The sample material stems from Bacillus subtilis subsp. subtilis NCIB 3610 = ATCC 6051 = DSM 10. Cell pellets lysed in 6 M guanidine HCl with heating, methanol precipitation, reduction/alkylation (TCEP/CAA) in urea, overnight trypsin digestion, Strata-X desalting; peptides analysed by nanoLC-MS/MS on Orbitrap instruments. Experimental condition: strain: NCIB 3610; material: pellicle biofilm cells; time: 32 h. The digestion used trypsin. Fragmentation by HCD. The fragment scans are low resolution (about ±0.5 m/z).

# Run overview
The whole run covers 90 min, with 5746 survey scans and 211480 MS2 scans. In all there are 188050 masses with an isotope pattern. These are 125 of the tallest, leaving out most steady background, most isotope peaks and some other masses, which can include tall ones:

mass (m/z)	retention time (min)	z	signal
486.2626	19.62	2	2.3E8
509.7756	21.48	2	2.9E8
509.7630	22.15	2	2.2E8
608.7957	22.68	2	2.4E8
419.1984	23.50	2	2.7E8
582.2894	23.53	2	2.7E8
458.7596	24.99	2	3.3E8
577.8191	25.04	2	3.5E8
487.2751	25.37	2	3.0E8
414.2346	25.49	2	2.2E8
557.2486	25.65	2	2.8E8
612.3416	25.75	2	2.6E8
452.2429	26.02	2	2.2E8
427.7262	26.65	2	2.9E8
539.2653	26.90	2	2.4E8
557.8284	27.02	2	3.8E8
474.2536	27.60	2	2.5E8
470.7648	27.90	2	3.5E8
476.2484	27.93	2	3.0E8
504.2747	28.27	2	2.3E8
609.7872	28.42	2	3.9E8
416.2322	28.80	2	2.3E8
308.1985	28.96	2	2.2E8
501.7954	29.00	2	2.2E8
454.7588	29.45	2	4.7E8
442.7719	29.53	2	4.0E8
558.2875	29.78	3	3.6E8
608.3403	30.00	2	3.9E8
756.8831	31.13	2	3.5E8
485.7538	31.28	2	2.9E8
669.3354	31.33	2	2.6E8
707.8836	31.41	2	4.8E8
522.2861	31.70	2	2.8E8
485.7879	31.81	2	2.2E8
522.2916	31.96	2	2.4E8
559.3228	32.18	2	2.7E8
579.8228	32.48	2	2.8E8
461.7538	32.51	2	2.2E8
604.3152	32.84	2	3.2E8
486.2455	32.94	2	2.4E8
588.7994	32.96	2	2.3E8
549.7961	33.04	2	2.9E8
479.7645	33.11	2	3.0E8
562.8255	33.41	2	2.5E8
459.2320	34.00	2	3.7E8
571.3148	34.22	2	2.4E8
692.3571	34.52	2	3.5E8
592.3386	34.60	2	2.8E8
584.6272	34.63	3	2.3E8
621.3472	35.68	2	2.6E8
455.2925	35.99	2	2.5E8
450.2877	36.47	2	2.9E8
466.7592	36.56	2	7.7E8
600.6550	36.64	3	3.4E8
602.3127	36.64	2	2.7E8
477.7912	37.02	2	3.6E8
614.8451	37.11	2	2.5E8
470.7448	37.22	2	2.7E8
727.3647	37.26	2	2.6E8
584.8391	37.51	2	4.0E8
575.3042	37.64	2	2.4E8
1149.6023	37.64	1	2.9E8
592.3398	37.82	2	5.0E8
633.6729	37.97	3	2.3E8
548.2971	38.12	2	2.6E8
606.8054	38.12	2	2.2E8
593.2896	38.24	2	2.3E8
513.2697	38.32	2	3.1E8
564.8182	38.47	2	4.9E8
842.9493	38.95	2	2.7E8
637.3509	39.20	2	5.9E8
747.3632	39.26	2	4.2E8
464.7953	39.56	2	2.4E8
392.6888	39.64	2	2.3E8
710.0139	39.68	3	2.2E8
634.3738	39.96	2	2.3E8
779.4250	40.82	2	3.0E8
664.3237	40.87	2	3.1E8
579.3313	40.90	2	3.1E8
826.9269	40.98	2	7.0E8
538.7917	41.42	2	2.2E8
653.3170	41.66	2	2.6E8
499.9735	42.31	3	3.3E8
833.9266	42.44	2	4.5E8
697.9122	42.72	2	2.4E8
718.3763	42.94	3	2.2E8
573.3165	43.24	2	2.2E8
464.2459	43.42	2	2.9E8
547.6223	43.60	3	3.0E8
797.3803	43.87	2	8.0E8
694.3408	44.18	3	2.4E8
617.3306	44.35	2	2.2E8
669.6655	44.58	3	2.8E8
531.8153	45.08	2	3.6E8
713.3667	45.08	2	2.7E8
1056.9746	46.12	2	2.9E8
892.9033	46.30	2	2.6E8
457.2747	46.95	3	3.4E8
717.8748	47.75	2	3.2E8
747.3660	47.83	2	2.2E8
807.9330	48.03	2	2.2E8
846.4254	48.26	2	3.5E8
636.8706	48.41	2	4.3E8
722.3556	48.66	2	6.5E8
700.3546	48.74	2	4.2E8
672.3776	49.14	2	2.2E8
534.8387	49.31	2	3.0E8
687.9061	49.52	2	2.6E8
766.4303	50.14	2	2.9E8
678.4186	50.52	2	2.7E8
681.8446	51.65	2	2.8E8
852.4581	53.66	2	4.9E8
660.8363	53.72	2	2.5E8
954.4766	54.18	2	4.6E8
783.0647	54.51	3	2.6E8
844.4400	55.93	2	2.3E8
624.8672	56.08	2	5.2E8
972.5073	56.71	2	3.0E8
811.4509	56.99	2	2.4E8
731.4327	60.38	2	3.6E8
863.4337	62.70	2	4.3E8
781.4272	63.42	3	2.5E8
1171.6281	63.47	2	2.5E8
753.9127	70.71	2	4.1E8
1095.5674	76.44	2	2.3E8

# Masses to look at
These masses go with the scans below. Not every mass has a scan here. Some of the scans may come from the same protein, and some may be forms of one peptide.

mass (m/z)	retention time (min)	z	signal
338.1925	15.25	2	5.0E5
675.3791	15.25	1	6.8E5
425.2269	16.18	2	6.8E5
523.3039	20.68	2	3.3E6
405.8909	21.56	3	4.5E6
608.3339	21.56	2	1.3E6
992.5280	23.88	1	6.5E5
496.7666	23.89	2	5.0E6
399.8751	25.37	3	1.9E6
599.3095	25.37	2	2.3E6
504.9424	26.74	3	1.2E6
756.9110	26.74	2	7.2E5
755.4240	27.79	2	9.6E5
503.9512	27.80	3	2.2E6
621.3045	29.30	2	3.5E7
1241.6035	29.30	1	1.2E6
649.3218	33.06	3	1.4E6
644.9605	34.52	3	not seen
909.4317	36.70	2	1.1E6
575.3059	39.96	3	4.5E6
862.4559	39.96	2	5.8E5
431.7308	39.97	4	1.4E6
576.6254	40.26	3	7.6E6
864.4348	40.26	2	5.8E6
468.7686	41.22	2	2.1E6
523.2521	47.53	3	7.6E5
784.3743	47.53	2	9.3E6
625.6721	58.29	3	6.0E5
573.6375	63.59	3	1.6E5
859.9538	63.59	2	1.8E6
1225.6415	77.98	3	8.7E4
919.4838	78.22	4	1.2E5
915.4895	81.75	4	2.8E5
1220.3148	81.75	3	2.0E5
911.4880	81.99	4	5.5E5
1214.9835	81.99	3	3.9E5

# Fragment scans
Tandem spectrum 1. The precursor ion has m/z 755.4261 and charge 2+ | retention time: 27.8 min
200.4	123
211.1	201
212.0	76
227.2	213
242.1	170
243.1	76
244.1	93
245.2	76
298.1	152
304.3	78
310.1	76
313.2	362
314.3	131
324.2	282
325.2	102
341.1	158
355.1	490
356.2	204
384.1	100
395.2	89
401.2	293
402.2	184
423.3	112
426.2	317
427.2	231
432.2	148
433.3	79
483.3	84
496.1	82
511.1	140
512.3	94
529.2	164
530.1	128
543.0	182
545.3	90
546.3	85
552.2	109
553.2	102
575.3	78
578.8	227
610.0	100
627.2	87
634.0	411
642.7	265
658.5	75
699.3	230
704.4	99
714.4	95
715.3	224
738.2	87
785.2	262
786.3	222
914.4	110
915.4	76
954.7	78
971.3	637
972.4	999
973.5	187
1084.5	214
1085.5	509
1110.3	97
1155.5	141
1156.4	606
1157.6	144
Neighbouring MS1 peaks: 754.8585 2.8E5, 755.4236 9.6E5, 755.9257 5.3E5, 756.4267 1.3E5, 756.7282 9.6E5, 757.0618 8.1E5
Peak annotations: 304.3 (y_2) | 401.2 (y_3) | 529.2 (y_4) | 714.4 (y_6) | 785.2 (y_7) | 914.4 (y_8) | 971.3 (y_9) | 1084.5 (y_10) | 543.0 (y_10^2+) | 1155.5 (y_11) | 227.2 (b_2) | 355.1 (b_3) | 426.2 (b_4) | 384.1 (y_3-NH3 or y_7-H2O^2+) | 511.1 (y_4-H2O or a_5) | 915.4 (y_8 13C)
Shortlist: {"ILQALGEAGKQPER": 0.99}

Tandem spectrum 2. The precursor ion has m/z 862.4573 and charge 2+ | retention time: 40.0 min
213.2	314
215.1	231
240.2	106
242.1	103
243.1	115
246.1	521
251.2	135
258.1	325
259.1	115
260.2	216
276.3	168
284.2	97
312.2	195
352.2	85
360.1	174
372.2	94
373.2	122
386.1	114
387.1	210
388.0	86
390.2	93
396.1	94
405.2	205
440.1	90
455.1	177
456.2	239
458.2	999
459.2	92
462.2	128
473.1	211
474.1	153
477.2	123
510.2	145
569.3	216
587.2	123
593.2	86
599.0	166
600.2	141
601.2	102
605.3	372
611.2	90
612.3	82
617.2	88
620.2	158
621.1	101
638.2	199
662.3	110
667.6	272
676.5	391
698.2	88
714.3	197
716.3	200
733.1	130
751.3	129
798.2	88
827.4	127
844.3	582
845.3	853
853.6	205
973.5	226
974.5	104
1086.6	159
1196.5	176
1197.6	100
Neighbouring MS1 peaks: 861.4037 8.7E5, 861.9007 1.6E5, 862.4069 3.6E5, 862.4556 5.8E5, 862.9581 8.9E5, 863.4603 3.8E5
Peak annotations: 260.2 (y_2) | 373.2 (y_3) | 510.2 (y_4) | 611.2 (y_5) | 973.5 (y_8) | 1086.6 (y_9) | 243.1 (b_2) | 372.2 (b_3) | 638.2 (b_5) | 751.3 (b_6) | 676.5 (b_11^2+) | 242.1 (y_2-H2O) | 620.2 (b_5-H2O) | 1196.5 (b_10-H2O) | 215.1 (a_2) | 473.1 (a_4) | 853.6 (precursor-H2O^2+) | 974.5 (y_8 13C) | 1197.6 (b_10-H2O 13C)
Shortlist: {"EIEEHLSQFTHIIK": 0.98}

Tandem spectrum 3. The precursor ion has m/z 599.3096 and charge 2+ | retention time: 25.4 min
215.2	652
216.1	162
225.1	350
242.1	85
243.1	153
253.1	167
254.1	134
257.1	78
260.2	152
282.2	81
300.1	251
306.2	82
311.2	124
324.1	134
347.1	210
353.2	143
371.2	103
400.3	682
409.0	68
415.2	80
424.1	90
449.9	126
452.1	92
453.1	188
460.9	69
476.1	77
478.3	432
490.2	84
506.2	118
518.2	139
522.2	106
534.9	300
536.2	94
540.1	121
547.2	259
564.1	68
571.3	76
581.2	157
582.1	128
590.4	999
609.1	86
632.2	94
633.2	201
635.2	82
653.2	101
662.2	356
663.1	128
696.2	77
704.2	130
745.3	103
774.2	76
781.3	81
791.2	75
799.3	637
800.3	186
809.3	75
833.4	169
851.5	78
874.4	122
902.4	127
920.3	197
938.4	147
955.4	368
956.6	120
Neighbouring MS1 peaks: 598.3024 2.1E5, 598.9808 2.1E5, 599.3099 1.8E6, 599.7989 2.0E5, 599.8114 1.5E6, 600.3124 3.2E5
Peak annotations: 260.2 (y_2) | 347.1 (y_3) | 476.1 (y_4) | 547.2 (y_5) | 662.2 (y_6) | 799.3 (y_7) | 400.3 (y_7^2+) | 449.9 (y_8^2+) | 955.4 (y_9) | 478.3 (y_9^2+) | 534.9 (y_10^2+) | 300.1 (b_3) | 536.2 (b_5) | 851.5 (b_8) | 938.4 (b_9) | 242.1 (y_2-H2O) | 225.1 (b_2-H2O) | 282.2 (b_3-H2O) | 518.2 (b_5-H2O) | 633.2 (b_6-H2O) | 704.2 (b_7-H2O) | 920.3 (b_9-H2O) | 215.2 (a_2) | 371.2 (a_4) | 243.1 (b_2 or y_2-NH3) | 590.4 (precursor-H2O^2+) | 663.1 (y_6 13C) | 800.3 (y_7 13C) | 956.6 (y_9 13C)
Shortlist: {"ELGVHDAESLK": 0.99}

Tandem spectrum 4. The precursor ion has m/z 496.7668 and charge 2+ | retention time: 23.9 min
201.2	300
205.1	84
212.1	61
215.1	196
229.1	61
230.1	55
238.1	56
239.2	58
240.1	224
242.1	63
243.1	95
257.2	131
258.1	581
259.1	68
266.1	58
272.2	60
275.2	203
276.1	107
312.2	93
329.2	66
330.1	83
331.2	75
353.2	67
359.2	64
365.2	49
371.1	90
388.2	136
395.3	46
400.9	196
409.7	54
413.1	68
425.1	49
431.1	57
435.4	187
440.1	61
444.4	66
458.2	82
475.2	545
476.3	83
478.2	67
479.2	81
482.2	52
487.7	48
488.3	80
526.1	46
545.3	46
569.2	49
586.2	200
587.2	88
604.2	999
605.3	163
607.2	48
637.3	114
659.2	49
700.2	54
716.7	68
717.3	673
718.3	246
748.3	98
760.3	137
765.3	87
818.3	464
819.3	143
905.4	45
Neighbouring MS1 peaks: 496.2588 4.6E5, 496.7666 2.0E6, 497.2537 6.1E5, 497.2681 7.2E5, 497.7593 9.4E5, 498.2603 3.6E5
Peak annotations: 275.2 (y_2) | 388.2 (y_3) | 475.2 (y_4) | 238.1 (y_4^2+) | 604.2 (y_5) | 717.3 (y_6) | 359.2 (y_6^2+) | 818.3 (y_7) | 409.7 (y_7^2+) | 905.4 (y_8) | 605.3 (b_6) | 718.3 (b_7) | 257.2 (y_2-H2O) | 458.2 (y_4-NH3) | 586.2 (y_5-H2O) | 258.1 (b_3-H2O) | 371.1 (b_4-H2O or y_3-NH3) | 487.7 (precursor-H2O^2+) | 476.3 (y_4 13C) | 819.3 (y_7 13C)
Shortlist: {"SSTLESLQK": 0.99}

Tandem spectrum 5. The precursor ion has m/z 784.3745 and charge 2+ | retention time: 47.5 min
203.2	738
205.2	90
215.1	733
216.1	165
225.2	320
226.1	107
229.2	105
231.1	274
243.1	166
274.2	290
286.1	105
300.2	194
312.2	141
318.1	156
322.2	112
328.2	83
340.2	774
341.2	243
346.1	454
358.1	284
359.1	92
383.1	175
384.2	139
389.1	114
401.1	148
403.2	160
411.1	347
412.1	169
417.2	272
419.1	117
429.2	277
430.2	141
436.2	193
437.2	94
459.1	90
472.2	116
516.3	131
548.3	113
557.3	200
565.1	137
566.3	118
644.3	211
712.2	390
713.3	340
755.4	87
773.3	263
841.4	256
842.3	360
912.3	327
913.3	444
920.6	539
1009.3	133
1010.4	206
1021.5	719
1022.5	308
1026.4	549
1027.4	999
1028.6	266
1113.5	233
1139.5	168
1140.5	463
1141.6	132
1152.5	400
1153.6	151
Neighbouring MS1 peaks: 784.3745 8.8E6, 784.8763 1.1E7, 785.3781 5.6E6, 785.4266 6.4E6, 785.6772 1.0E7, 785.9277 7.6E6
Peak annotations: 322.2 (y_2) | 436.2 (y_3) | 565.1 (y_4) | 712.2 (y_5) | 841.4 (y_6) | 912.3 (y_7) | 1026.4 (y_8) | 1139.5 (y_9) | 243.1 (b_2) | 358.1 (b_3) | 429.2 (b_4) | 419.1 (y_3-NH3) | 1009.3 (y_8-NH3) | 411.1 (b_4-H2O) | 215.1 (a_2) | 401.1 (a_4) | 359.1 (b_3 13C)
Shortlist: {"EIDALNAEFENFR": 0.99}

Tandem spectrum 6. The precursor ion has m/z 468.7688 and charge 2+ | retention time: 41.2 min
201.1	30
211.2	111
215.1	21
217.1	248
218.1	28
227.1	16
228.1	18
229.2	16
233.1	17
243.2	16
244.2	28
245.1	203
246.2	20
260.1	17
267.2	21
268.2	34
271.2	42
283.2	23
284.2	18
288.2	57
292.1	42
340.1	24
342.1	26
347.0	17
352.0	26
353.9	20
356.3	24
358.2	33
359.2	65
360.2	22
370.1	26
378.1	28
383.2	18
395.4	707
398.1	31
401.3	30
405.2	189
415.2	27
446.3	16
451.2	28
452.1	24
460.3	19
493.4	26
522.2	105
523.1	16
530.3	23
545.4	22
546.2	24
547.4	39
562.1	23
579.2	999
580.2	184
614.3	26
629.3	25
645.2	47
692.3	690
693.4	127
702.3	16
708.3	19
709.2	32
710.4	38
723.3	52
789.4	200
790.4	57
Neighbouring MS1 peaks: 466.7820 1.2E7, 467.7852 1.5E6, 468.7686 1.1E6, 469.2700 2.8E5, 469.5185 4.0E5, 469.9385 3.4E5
Peak annotations: 288.2 (y_2) | 359.2 (y_3) | 522.2 (y_4) | 579.2 (y_5) | 692.3 (y_6) | 789.4 (y_7) | 395.4 (y_7^2+) | 245.1 (b_2) | 358.2 (b_3) | 415.2 (b_4) | 271.2 (y_2-NH3) | 342.1 (y_3-NH3) | 340.1 (b_3-H2O) | 217.1 (a_2) | 360.2 (y_3 13C) | 523.1 (y_4 13C) | 580.2 (y_5 13C) | 693.4 (y_6 13C) | 790.4 (y_7 13C)
Shortlist: {"FPIGYALR": 0.99}

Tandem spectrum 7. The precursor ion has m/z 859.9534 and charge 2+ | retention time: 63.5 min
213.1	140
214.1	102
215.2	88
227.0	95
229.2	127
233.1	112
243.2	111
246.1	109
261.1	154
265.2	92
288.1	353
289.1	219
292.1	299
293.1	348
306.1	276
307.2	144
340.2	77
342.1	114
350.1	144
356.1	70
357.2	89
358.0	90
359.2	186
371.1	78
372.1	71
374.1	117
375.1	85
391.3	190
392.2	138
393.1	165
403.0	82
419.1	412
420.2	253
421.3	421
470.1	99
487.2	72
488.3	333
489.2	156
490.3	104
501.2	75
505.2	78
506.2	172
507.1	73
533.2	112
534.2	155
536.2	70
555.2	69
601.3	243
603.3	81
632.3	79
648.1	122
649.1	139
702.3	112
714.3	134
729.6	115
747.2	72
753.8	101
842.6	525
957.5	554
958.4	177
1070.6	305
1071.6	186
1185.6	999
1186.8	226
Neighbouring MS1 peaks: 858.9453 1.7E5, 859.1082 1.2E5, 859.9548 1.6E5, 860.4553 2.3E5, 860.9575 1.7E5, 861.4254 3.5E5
Peak annotations: 246.1 (y_2) | 359.2 (y_3) | 488.3 (y_4) | 601.3 (y_5) | 842.6 (y_7) | 957.5 (y_8) | 1070.6 (y_9) | 1185.6 (y_10) | 292.1 (b_3) | 421.3 (b_4) | 534.2 (b_5) | 649.1 (b_6) | 632.3 (b_6-NH3) | 393.1 (a_4) | 506.2 (a_5) | 714.3 (y_6 or y_12^2+) | 958.4 (y_8 13C) | 1071.6 (y_9 13C) | 1186.8 (y_10 13C)
Shortlist: {"AGYEIDIDQLIELAR": 0.99}

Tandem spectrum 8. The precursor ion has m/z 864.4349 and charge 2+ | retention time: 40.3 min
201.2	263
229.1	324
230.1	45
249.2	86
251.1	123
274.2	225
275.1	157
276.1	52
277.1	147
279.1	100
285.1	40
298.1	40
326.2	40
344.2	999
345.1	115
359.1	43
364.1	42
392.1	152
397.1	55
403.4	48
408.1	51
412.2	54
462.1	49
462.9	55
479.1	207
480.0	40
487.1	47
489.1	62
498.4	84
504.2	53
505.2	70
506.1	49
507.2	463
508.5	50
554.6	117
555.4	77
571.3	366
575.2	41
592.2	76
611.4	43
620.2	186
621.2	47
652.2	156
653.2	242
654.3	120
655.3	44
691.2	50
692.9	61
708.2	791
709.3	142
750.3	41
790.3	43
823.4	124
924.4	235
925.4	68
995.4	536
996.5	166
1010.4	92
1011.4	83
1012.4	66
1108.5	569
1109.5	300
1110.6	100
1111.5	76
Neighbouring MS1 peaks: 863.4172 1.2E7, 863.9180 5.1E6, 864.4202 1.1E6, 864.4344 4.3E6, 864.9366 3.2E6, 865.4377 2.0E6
Peak annotations: 274.2 (y_2) | 571.3 (y_5) | 708.2 (y_6) | 823.4 (y_7) | 412.2 (y_7^2+) | 924.4 (y_8) | 995.4 (y_9) | 498.4 (y_9^2+) | 1108.5 (y_10) | 611.4 (y_11^2+) | 692.9 (y_12^2+) | 750.3 (y_13^2+) | 229.1 (b_2) | 344.2 (b_3) | 507.2 (b_4) | 620.2 (b_5) | 691.2 (y_6-NH3) | 326.2 (b_3-H2O) | 489.1 (b_4-H2O) | 201.2 (a_2) | 479.1 (a_4) | 592.2 (a_5) | 621.2 (b_5 13C) | 709.3 (y_6 13C) | 925.4 (y_8 13C) | 996.5 (y_9 13C) | 1109.5 (y_10 13C)
Shortlist: {"DLDYIIATDHPAEVR": 0.99}

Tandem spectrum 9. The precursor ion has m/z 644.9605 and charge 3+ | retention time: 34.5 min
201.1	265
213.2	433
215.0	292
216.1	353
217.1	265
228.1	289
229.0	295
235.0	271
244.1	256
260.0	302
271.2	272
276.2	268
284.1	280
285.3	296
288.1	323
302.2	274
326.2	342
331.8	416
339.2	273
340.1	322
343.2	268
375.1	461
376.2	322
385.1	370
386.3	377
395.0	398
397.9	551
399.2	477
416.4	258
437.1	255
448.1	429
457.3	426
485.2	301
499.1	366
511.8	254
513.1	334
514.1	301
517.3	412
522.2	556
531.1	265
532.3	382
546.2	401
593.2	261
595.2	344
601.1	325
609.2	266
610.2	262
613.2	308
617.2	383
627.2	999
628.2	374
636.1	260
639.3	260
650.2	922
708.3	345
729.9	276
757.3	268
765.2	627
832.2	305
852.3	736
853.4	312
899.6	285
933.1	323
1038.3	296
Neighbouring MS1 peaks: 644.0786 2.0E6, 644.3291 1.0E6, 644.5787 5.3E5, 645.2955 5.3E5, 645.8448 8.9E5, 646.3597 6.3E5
Peak annotations: 288.1 (y_2) | 375.1 (y_3) | 522.2 (y_4) | 593.2 (y_5) | 650.2 (y_6) | 765.2 (y_7) | 852.3 (y_8) | 1038.3 (y_9) | 448.1 (b_8^2+) | 271.2 (y_2-NH3) | 853.4 (y_8 13C)
Shortlist: {"GDLHM(+15.99)HSTWSDGAFSIR": 0.99}

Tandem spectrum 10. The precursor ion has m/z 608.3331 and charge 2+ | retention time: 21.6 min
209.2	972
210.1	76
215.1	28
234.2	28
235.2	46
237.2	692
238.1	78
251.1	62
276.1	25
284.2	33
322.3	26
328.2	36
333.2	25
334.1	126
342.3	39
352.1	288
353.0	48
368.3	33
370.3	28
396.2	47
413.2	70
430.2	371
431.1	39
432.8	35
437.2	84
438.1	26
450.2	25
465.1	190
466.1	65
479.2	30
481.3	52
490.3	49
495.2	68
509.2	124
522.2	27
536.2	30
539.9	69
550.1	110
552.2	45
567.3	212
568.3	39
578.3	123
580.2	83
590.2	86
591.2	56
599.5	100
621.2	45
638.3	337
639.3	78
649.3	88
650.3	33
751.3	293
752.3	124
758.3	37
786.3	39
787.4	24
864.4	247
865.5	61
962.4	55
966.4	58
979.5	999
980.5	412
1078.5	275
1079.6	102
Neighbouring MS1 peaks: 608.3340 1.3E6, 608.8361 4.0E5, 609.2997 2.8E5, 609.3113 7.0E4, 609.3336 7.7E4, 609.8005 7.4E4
Peak annotations: 333.2 (y_3) | 430.2 (y_4) | 567.3 (y_5) | 284.2 (y_5^2+) | 638.3 (y_6) | 751.3 (y_7) | 864.4 (y_8) | 979.5 (y_9) | 490.3 (y_9^2+) | 1078.5 (y_10) | 539.9 (y_10^2+) | 237.2 (b_2) | 352.1 (b_3) | 465.1 (b_4) | 578.3 (b_5) | 649.3 (b_6) | 786.3 (b_7) | 215.1 (y_2-NH3) | 413.2 (y_4-NH3) | 621.2 (y_6-NH3) | 962.4 (y_9-NH3) | 334.1 (b_3-H2O) | 966.4 (b_9-H2O) | 209.2 (a_2) | 437.2 (a_4) | 599.5 (precursor-H2O^2+) | 353.0 (b_3 13C) | 431.1 (y_4 13C) | 466.1 (b_4 13C) | 568.3 (y_5 13C) | 639.3 (y_6 13C) | 650.3 (b_6 13C) | 752.3 (y_7 13C) | 787.4 (b_7 13C) | 980.5 (y_9 13C) | 1079.6 (y_10 13C)
Shortlist: {"HVDIIAHPTGR": 0.99}

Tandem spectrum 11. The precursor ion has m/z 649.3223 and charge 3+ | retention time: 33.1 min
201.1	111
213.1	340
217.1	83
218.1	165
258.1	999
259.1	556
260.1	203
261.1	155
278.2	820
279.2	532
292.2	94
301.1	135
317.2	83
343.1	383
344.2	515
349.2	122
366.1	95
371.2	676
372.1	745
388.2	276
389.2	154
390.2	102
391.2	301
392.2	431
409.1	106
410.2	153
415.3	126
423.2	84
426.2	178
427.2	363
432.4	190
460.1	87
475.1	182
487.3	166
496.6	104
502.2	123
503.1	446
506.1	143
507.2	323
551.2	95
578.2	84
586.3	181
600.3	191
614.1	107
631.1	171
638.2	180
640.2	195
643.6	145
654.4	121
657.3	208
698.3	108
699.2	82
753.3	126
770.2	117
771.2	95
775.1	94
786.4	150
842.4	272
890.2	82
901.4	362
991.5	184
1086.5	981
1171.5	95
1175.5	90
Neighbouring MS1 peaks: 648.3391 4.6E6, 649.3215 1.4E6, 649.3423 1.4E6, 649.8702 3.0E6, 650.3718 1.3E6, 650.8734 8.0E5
Peak annotations: 423.2 (y_3) | 551.2 (y_4) | 638.2 (y_5) | 388.2 (y_6^2+) | 890.2 (y_7) | 991.5 (y_8) | 496.6 (y_8^2+) | 1175.5 (y_10) | 349.2 (b_3) | 640.2 (b_5) | 842.4 (b_7) | 1171.5 (b_10) | 586.3 (b_10^2+) | 698.3 (b_12^2+) | 460.1 (b_4-NH3 or b_12-H2O^3+) | 753.3 (b_6-H2O or b_13-H2O^2+) | 643.6 (precursor-H2O^3+)
Shortlist: {"KGYQYMAITDHSQYLK": 0.99}

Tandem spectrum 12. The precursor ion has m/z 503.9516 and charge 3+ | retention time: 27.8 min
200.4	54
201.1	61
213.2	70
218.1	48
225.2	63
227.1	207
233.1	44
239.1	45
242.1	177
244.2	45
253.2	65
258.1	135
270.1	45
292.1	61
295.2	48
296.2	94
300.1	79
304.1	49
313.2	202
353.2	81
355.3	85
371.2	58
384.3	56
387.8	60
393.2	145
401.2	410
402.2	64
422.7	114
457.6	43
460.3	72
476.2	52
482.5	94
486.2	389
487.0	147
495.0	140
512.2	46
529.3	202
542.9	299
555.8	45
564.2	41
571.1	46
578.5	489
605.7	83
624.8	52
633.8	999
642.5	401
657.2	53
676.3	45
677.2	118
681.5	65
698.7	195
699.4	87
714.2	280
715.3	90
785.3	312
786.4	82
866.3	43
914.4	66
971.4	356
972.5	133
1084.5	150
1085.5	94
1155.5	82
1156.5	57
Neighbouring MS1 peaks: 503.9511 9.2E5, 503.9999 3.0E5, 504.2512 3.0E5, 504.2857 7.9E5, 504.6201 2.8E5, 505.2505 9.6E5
The same neutral mass as scan 1, in a different charge state and at about the same time. Recurring here: that scan's y_4, y_6, y_7, y_8, y_9, y_10, y_10^2+ and y_11.
Peak annotations: 304.1 (y_2) | 401.2 (y_3) | 201.1 (y_3^2+) | 529.3 (y_4) | 657.2 (y_5) | 714.2 (y_6) | 785.3 (y_7) | 393.2 (y_7^2+) | 914.4 (y_8) | 457.6 (y_8^2+) | 971.4 (y_9) | 486.2 (y_9^2+) | 1084.5 (y_10) | 542.9 (y_10^2+) | 1155.5 (y_11) | 578.5 (y_11^2+) | 642.5 (y_12^2+) | 698.7 (y_13^2+) | 227.1 (b_2) | 355.3 (b_3) | 512.2 (y_4-NH3) | 482.5 (b_10-H2O^2+) | 633.8 (y_12-H2O^2+ or y_12-NH3^2+) | 402.2 (y_3 13C) | 715.3 (y_6 13C) | 786.4 (y_7 13C) | 972.5 (y_9 13C) | 1085.5 (y_10 13C) | 1156.5 (y_11 13C)
Shortlist: {"ILQALGEAGKQPER": 0.99}

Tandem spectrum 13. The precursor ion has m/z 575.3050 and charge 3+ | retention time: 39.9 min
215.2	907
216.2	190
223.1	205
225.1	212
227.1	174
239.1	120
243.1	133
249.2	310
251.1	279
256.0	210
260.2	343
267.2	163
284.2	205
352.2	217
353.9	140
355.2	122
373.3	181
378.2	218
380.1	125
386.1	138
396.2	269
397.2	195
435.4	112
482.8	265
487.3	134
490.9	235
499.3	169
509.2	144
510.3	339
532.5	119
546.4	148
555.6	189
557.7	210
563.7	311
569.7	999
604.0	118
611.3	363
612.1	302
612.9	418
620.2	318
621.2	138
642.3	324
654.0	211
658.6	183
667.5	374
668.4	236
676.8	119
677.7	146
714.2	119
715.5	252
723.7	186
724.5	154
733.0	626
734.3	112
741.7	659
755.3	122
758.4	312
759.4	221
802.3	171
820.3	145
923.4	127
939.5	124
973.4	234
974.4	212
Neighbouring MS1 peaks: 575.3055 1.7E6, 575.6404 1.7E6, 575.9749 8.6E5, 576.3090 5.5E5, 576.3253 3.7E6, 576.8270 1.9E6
Same neutral mass as scan 2, in a different charge state and at about the same time. Shared peaks include scan 2's b_2, y_2, y_3, y_4, y_5 and y_8.
Peak annotations: 260.2 (y_2) | 373.3 (y_3) | 510.3 (y_4) | 611.3 (y_5) | 758.4 (y_6) | 973.4 (y_8) | 487.3 (y_8^2+) | 741.7 (y_12^2+) | 243.1 (b_2) | 733.0 (b_12^2+) | 225.1 (b_2-H2O) | 620.2 (b_5-H2O) | 215.2 (a_2) | 569.7 (precursor-H2O^3+) | 621.2 (b_5-H2O 13C)
Shortlist: {"EIEEHLSQFTHIIK": 0.99}

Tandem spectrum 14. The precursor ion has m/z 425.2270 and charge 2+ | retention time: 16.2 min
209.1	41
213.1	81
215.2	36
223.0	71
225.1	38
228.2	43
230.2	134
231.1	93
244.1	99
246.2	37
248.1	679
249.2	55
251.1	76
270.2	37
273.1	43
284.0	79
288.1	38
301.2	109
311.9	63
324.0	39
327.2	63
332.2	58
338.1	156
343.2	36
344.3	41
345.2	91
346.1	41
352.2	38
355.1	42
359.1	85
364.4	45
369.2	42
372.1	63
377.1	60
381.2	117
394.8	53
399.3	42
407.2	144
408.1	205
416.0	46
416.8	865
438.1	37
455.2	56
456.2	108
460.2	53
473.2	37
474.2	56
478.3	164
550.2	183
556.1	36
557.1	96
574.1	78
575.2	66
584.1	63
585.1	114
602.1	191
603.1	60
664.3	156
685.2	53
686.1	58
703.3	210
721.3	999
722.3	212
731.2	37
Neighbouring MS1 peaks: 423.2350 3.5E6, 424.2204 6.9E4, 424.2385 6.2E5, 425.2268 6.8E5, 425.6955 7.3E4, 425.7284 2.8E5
Peak annotations: 248.1 (y_2) | 377.1 (y_3) | 478.3 (y_4) | 664.3 (y_5) | 721.3 (y_6) | 372.1 (b_3) | 473.2 (b_4) | 602.1 (b_5) | 703.3 (b_6) | 230.2 (y_2-H2O) | 359.1 (y_3-H2O) | 460.2 (y_4-H2O) | 355.1 (b_3-NH3) | 455.2 (b_4-H2O) | 456.2 (b_4-NH3) | 603.1 (b_5 13C) | 722.3 (y_6 13C)
Shortlist: {"KGWTETK": 0.99}

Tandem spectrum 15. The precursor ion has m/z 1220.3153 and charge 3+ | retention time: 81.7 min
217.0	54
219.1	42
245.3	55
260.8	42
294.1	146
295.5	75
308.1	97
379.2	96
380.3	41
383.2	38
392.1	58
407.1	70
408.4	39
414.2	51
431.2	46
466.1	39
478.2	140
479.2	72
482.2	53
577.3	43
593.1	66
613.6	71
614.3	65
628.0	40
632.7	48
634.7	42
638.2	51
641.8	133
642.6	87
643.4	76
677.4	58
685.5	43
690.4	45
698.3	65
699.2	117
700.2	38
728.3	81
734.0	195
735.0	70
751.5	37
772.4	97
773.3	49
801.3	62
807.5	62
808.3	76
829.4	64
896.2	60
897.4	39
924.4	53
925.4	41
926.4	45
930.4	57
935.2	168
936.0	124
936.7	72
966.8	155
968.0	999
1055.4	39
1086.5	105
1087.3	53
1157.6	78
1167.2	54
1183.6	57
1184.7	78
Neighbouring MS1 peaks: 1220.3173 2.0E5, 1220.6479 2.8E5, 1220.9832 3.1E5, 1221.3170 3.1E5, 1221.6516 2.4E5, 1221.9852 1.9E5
Peak annotations: 294.1 (y_2) | 407.1 (y_3) | 478.2 (y_4) | 577.3 (y_5) | 924.4 (y_8) | 966.8 (y_18^2+) | 431.2 (b_4) | 801.3 (b_7) | 1183.6 (b_11) | 641.8 (b_12^2+) | 734.0 (b_14^2+)
Shortlist: {"ELGMLTRPLGDVIAFLPPLASTAEELSEMVAIM(+15.99)K": 0.90}

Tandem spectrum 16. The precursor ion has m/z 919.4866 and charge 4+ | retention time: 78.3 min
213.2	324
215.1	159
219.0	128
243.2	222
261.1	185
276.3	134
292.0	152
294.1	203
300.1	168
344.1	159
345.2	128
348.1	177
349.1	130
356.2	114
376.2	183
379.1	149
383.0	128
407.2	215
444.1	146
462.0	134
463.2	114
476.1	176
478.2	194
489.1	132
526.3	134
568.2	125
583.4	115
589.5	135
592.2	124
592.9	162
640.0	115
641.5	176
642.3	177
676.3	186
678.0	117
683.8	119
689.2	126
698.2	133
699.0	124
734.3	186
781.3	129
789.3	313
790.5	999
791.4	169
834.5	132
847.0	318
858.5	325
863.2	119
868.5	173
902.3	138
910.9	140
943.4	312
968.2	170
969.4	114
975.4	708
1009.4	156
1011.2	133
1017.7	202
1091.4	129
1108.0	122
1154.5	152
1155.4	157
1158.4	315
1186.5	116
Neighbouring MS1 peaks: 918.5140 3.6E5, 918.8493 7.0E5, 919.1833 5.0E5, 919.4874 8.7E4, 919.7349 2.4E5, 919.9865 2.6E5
Peak annotations: 294.1 (y_2) | 407.2 (y_3) | 478.2 (y_4) | 975.4 (y_18^2+) | 243.2 (b_2) | 300.1 (b_3) | 1017.7 (b_19^2+) | 526.3 (b_5-H2O) | 215.1 (a_2) | 592.2 (b_11^2+ or y_10^2+)
Shortlist: {"ELGMLTRPLGDVIAFLPPLASTAEELSEM(+15.99)VAIM(+15.99)K": 0.45, "ELGM(+15.99)LTRPLGDVIAFLPPLASTAEELSEMVAIM(+15.99)K": 0.45}
The peaks do not settle the modification site.

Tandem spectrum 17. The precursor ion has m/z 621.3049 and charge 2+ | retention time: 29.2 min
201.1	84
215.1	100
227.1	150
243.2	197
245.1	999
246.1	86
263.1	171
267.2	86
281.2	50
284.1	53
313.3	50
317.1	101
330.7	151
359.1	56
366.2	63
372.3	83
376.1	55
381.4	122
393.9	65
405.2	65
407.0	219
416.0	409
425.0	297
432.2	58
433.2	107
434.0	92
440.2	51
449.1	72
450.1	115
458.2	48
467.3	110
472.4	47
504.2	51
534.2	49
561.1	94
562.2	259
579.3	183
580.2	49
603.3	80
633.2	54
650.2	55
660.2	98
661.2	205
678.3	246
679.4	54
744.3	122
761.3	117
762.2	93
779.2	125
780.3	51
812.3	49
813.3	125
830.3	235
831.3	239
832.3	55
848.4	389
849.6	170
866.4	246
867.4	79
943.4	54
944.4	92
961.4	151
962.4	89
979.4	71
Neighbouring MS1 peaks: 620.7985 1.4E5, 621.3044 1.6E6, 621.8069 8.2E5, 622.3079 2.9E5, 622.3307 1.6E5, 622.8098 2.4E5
Peak annotations: 263.1 (y_2) | 376.1 (y_3) | 313.3 (b_3) | 450.1 (b_4) | 579.3 (b_5) | 678.3 (b_6) | 779.2 (b_7) | 866.4 (b_8) | 979.4 (b_9) | 245.1 (y_2-H2O) | 432.2 (b_4-H2O) | 433.2 (b_4-NH3) | 561.1 (b_5-H2O) | 562.2 (b_5-NH3) | 660.2 (b_6-H2O) | 661.2 (b_6-NH3) | 761.3 (b_7-H2O) | 848.4 (b_8-H2O) | 961.4 (b_9-H2O) | 650.2 (a_6) | 580.2 (b_5 13C) | 679.4 (b_6 13C) | 780.3 (b_7 13C) | 849.6 (b_8-H2O 13C) | 867.4 (b_8 13C)
Shortlist: {"QAIHEVTSLED": 0.99}

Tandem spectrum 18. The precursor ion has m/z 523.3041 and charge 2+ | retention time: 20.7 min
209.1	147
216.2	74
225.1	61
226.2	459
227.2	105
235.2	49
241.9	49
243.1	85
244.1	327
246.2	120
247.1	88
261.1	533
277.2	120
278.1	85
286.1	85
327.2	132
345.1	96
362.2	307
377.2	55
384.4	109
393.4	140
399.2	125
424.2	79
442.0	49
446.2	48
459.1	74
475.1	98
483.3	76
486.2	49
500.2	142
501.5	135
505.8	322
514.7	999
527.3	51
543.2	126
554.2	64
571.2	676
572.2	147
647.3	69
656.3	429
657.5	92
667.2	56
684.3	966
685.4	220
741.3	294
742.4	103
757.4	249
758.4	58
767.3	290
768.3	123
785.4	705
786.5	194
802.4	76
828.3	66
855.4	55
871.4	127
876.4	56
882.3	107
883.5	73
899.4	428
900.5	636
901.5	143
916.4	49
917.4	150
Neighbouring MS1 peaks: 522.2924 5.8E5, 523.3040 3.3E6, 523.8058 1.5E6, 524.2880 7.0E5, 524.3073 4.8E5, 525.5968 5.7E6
Peak annotations: 261.1 (y_2) | 362.2 (y_3) | 475.1 (y_4) | 647.3 (y_6) | 399.2 (b_3) | 500.2 (b_4) | 571.2 (b_5) | 286.1 (b_5^2+) | 684.3 (b_6) | 785.4 (b_7) | 393.4 (b_7^2+) | 899.4 (b_8) | 243.1 (y_2-H2O) | 244.1 (y_2-NH3) | 345.1 (y_3-NH3) | 483.3 (b_4-NH3) | 554.2 (b_5-NH3) | 767.3 (b_7-H2O) | 882.3 (b_8-NH3) | 757.4 (a_7) | 871.4 (y_8-H2O or a_8) | 514.7 (precursor-H2O^2+) | 572.2 (b_5 13C) | 685.4 (b_6 13C) | 768.3 (b_7-H2O 13C) | 786.5 (b_7 13C) | 883.5 (b_8-NH3 13C)
Shortlist: {"RLETALTNK": 0.99}

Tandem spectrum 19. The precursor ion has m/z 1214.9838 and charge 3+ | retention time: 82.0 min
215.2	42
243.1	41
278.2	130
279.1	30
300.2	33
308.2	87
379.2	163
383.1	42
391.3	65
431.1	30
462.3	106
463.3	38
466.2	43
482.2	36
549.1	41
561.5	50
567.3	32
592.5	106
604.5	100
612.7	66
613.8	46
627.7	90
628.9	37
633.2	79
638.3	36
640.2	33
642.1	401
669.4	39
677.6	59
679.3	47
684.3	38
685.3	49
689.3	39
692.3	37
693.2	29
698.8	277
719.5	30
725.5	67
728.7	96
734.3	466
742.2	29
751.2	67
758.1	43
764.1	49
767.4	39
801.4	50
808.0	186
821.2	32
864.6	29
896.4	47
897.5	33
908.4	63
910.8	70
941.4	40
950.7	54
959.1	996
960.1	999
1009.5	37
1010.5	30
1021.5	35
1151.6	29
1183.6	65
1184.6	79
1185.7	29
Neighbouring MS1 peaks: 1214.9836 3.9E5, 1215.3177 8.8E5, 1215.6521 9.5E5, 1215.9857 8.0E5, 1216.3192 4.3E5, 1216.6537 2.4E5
Relative to scan 15, this peptide measures about 15.99 Da lighter. The peaks in common include that scan's b_4, b_7, b_11, b_12^2+ and b_14^2+. Shifted by that mass: scan 15's y_2 to 278.2, y_3 to 391.3, y_4 to 462.3, y_5 to 561.5, y_8 to 908.4.
Peak annotations: 278.2 (y_2) | 391.3 (y_3) | 462.3 (y_4) | 561.5 (y_5) | 692.3 (y_6) | 908.4 (y_8) | 1021.5 (y_9) | 959.1 (y_18^2+) | 243.1 (b_2) | 300.2 (b_3) | 431.1 (b_4) | 801.4 (b_7) | 1183.6 (b_11) | 592.5 (b_11^2+) | 642.1 (b_12^2+) | 698.8 (b_13^2+) | 734.3 (b_14^2+) | 215.2 (a_2) | 463.3 (y_4 13C)
Shortlist: {"ELGMLTRPLGDVIAFLPPLASTAEELSEMVAIMK": 0.99}

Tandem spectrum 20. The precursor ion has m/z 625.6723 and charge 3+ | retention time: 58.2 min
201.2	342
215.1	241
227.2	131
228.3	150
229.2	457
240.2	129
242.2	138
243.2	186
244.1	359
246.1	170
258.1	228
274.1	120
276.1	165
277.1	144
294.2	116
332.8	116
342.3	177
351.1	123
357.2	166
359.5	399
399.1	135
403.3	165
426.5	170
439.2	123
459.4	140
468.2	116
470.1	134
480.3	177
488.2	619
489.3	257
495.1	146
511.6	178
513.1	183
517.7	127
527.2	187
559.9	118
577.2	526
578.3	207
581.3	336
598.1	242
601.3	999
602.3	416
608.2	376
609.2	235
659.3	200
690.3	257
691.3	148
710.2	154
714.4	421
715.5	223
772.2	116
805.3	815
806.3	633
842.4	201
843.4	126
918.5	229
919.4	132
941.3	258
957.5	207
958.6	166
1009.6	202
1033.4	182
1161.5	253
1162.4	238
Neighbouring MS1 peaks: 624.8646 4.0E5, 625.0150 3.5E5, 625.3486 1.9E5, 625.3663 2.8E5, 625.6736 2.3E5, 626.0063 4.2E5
Against scan 7, this peptide measures about 156.10 Da heavier. Recurring here: scan 7's y_2, y_4, y_5, y_7 and y_8. Moved by the same mass: that scan's b_4 to 577.2 (b_5 here), b_5 to 690.3 (b_6 here), b_6 to 805.3 (b_7 here).
Peak annotations: 246.1 (y_2) | 488.2 (y_4) | 601.3 (y_5) | 714.4 (y_6) | 842.4 (y_7) | 957.5 (y_8) | 577.2 (b_5) | 690.3 (b_6) | 805.3 (b_7) | 403.3 (b_7^2+) | 918.5 (b_8) | 1033.4 (b_9) | 517.7 (b_9^2+) | 1161.5 (b_10) | 581.3 (b_10^2+) | 489.3 (y_4 13C) | 578.3 (b_5 13C) | 602.3 (y_5 13C) | 691.3 (b_6 13C) | 715.5 (y_6 13C) | 843.4 (y_7 13C) | 919.4 (b_8 13C)
Shortlist: {"RAGYEIDIDQLIELAR": 0.99}

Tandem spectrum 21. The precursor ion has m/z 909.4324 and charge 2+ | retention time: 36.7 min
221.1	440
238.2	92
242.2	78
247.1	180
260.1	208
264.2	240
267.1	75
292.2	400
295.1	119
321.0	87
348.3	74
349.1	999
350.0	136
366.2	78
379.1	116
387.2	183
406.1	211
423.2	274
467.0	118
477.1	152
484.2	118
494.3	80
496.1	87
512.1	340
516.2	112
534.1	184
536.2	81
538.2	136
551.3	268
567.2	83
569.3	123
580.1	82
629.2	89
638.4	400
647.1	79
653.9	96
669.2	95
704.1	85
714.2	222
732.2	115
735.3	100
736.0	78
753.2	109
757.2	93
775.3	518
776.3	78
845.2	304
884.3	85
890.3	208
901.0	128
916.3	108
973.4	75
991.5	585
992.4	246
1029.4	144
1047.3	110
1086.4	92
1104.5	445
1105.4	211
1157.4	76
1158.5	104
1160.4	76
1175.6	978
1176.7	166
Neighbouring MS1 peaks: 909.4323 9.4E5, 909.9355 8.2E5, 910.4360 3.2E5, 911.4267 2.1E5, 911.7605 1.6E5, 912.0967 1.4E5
Against scan 11, this peptide measures about 128.09 Da lighter. The peaks in common include scan 11's y_3, y_4, y_5, y_7, y_8 and y_10. Moved by the same mass: that scan's b_3 to 221.1 (b_2 here), b_5 to 512.1 (b_4 here), b_7 to 714.2 (b_6 here).
Peak annotations: 260.1 (y_2) | 423.2 (y_3) | 551.3 (y_4) | 638.4 (y_5) | 775.3 (y_6) | 890.3 (y_7) | 991.5 (y_8) | 1104.5 (y_9) | 1175.6 (y_10) | 653.9 (y_11^2+) | 735.3 (y_12^2+) | 221.1 (b_2) | 349.1 (b_3) | 512.1 (b_4) | 714.2 (b_6) | 242.2 (y_2-H2O) | 973.4 (y_8-H2O) | 1158.5 (y_10-NH3) | 494.3 (b_4-H2O) | 484.2 (a_4) | 776.3 (y_6 13C) | 992.4 (y_8 13C) | 1105.4 (y_9 13C) | 1176.7 (y_10 13C)
Shortlist: {"GYQYMAITDHSQYLK": 0.99}

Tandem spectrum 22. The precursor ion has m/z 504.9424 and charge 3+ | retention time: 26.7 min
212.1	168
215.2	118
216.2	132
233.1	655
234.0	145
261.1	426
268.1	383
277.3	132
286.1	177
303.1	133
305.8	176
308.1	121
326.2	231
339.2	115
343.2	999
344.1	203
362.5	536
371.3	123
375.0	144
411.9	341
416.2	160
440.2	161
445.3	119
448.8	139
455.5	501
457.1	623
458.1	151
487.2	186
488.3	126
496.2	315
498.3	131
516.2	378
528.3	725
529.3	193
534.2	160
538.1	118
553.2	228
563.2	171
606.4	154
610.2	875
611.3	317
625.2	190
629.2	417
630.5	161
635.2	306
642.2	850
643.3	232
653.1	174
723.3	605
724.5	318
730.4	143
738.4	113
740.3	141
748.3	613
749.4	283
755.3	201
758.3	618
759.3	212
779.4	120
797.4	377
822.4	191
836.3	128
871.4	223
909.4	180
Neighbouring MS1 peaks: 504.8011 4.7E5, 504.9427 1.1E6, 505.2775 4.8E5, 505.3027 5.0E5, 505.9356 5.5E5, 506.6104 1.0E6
Peak annotations: 343.2 (y_3) | 457.1 (y_4) | 528.3 (y_5) | 642.2 (y_6) | 755.3 (y_7) | 445.3 (b_4) | 516.2 (b_5) | 629.2 (b_6) | 758.3 (b_7) | 871.4 (b_8) | 740.3 (b_7-H2O) | 625.2 (y_6-NH3 or b_12-H2O^2+) | 458.1 (y_4 13C) | 529.3 (y_5 13C) | 643.3 (y_6 13C) | 759.3 (b_7 13C)
Shortlist: {"KTNTALELNANPAR": 0.99}

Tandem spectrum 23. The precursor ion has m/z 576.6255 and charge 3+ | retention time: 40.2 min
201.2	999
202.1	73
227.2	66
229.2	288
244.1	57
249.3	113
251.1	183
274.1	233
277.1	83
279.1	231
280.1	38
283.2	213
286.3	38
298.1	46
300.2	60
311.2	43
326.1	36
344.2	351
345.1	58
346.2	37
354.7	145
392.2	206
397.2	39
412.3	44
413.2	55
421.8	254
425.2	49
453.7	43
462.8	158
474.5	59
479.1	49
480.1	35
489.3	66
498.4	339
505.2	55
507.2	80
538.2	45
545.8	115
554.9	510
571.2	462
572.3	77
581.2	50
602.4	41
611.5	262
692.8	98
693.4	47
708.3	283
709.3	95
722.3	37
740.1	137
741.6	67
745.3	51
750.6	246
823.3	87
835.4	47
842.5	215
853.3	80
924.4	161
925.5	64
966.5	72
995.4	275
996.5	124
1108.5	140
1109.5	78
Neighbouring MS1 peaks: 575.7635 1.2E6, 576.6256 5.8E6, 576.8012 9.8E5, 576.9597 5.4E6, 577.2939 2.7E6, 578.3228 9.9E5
Same neutral mass as scan 8, at another charge and at about the same time. The peaks in common include scan 8's y_7^2+, y_8, y_9, y_9^2+, y_10, y_11^2+, y_12^2+ and y_13^2+.
Peak annotations: 274.1 (y_2) | 571.2 (y_5) | 286.3 (y_5^2+) | 708.3 (y_6) | 354.7 (y_6^2+) | 823.3 (y_7) | 412.3 (y_7^2+) | 924.4 (y_8) | 462.8 (y_8^2+) | 995.4 (y_9) | 498.4 (y_9^2+) | 1108.5 (y_10) | 554.9 (y_10^2+) | 611.5 (y_11^2+) | 692.8 (y_12^2+) | 750.6 (y_13^2+) | 229.2 (b_2) | 344.2 (b_3) | 507.2 (b_4) | 545.8 (y_10-H2O^2+) | 326.1 (b_3-H2O) | 201.2 (a_2) | 572.3 (y_5 13C) | 709.3 (y_6 13C) | 925.5 (y_8 13C) | 996.5 (y_9 13C) | 1109.5 (y_10 13C)
Shortlist: {"DLDYIIATDHPAEVR": 0.99}

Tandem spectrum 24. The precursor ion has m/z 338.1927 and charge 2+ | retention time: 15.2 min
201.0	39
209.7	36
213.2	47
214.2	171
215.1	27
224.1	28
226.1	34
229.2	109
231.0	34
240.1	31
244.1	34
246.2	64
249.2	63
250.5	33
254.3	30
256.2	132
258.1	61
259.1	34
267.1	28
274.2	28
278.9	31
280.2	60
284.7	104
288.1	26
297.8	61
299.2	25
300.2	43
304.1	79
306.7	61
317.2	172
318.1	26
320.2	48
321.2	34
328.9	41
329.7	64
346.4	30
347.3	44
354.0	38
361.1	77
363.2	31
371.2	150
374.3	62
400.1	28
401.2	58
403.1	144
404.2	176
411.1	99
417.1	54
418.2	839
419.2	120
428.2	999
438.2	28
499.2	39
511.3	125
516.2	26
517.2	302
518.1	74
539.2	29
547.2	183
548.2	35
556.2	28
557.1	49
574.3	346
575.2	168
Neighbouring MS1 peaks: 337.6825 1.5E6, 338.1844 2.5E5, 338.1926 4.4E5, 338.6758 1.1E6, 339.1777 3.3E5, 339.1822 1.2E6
Peak annotations: 246.2 (y_2) | 317.2 (y_3) | 418.2 (y_4) | 517.2 (y_5) | 574.3 (y_6) | 258.1 (b_3) | 229.2 (y_2-NH3) | 299.2 (y_3-H2O) | 300.2 (y_3-NH3) | 240.1 (b_3-H2O) | 419.2 (y_4 13C) | 518.1 (y_5 13C) | 575.2 (y_6 13C)
Shortlist: {"TGVTAAR": 0.99}

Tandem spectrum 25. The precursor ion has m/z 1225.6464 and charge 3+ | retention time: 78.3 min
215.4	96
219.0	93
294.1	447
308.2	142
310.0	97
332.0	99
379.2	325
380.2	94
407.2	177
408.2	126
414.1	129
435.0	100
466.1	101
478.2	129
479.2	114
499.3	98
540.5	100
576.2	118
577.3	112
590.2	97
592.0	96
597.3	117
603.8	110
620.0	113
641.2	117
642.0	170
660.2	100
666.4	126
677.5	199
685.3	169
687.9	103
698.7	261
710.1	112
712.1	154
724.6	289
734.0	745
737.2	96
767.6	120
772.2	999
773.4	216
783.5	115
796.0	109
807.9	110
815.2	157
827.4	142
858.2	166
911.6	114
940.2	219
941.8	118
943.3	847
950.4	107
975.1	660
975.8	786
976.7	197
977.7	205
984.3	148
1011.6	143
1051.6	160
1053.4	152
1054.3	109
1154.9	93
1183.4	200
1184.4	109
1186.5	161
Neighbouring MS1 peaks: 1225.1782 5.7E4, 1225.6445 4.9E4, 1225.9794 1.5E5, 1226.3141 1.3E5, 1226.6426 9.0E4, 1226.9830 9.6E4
Relative to scan 15, this peptide measures about 15.99 Da heavier. The peaks in common include scan 15's b_12^2+, b_14^2+, y_2, y_3 and y_4. Shifted by that mass, divided by the ion's charge: scan 15's y_8 to 940.2, y_18^2+ to 975.1.
Peak annotations: 294.1 (y_2) | 407.2 (y_3) | 478.2 (y_4) | 940.2 (y_8) | 1053.4 (y_9) | 975.1 (y_18^2+) | 1011.6 (b_9) | 642.0 (b_12^2+) | 734.0 (b_14^2+) | 1054.3 (y_9 13C)
Shortlist: {"ELGMLTRPLGDVIAFLPPLASTAEELSEM(+15.99)VAIM(+15.99)K": 0.90}

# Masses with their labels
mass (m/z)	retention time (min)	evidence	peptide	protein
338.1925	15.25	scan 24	TGVTAAR	polX
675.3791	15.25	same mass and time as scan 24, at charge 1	TGVTAAR	polX
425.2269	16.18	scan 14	KGWTETK	polX
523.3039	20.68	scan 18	RLETALTNK	polX
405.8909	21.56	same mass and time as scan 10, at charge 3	HVDIIAHPTGR	polX
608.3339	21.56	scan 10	HVDIIAHPTGR	polX
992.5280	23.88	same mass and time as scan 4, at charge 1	SSTLESLQK	polX
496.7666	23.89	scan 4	SSTLESLQK	polX
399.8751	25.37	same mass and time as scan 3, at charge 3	ELGVHDAESLK	polX
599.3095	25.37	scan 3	ELGVHDAESLK	polX
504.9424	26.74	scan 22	KTNTALELNANPAR	polX
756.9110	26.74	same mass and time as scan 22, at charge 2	KTNTALELNANPAR	polX
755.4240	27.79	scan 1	ILQALGEAGKQPER	polX
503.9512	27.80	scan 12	ILQALGEAGKQPER	polX
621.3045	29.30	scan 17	QAIHEVTSLED	bioK
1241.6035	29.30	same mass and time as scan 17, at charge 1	QAIHEVTSLED	bioK
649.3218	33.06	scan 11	KGYQYMAITDHSQYLK	polX
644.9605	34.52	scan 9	GDLHM(+15.99)HSTWSDGAFSIR	polX
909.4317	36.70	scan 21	GYQYMAITDHSQYLK	polX
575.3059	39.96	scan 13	EIEEHLSQFTHIIK	polX
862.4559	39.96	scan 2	EIEEHLSQFTHIIK	polX
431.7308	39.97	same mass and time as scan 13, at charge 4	EIEEHLSQFTHIIK	polX
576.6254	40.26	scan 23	DLDYIIATDHPAEVR	polX
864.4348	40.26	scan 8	DLDYIIATDHPAEVR	polX
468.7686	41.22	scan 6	FPIGYALR	polX
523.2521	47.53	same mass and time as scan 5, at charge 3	EIDALNAEFENFR	polX
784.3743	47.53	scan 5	EIDALNAEFENFR	polX
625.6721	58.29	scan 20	RAGYEIDIDQLIELAR	polX
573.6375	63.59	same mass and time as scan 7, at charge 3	AGYEIDIDQLIELAR	polX
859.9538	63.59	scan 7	AGYEIDIDQLIELAR	polX
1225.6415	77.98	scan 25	ELGMLTRPLGDVIAFLPPLASTAEELSEM(+15.99)VAIM(+15.99)K	bioK
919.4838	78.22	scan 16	ELGMLTRPLGDVIAFLPPLASTAEELSEM(+15.99)VAIM(+15.99)K (site uncertain)	bioK
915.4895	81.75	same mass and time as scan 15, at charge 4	ELGMLTRPLGDVIAFLPPLASTAEELSEMVAIM(+15.99)K	bioK
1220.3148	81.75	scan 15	ELGMLTRPLGDVIAFLPPLASTAEELSEMVAIM(+15.99)K	bioK
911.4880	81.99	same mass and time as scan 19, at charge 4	ELGMLTRPLGDVIAFLPPLASTAEELSEMVAIMK	bioK
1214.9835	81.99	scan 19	ELGMLTRPLGDVIAFLPPLASTAEELSEMVAIMK	bioK

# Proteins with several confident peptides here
- Scans 1, 2, 3, 4, 5, 6, 7, 8, 9, 10, 11, 12, 13, 14, 18, 20, 21, 22, 23 and 24: 17 peptides of DNA polymerase/3'-5' exonuclease PolX (polX, P94544). These scans cover residues 73-81, 107-117, 139-160, 164-177, 193-207, 336-352, 361-376, 392-404, 450-469, 474-503 and 538-551 of its 570 residues.
- Scans 15, 16, 17, 19 and 25: 2 peptides of L-Lysine--8-amino-7-oxononanoate transaminase (bioK, P53555). These scans cover residues 404-448 of its 448 residues.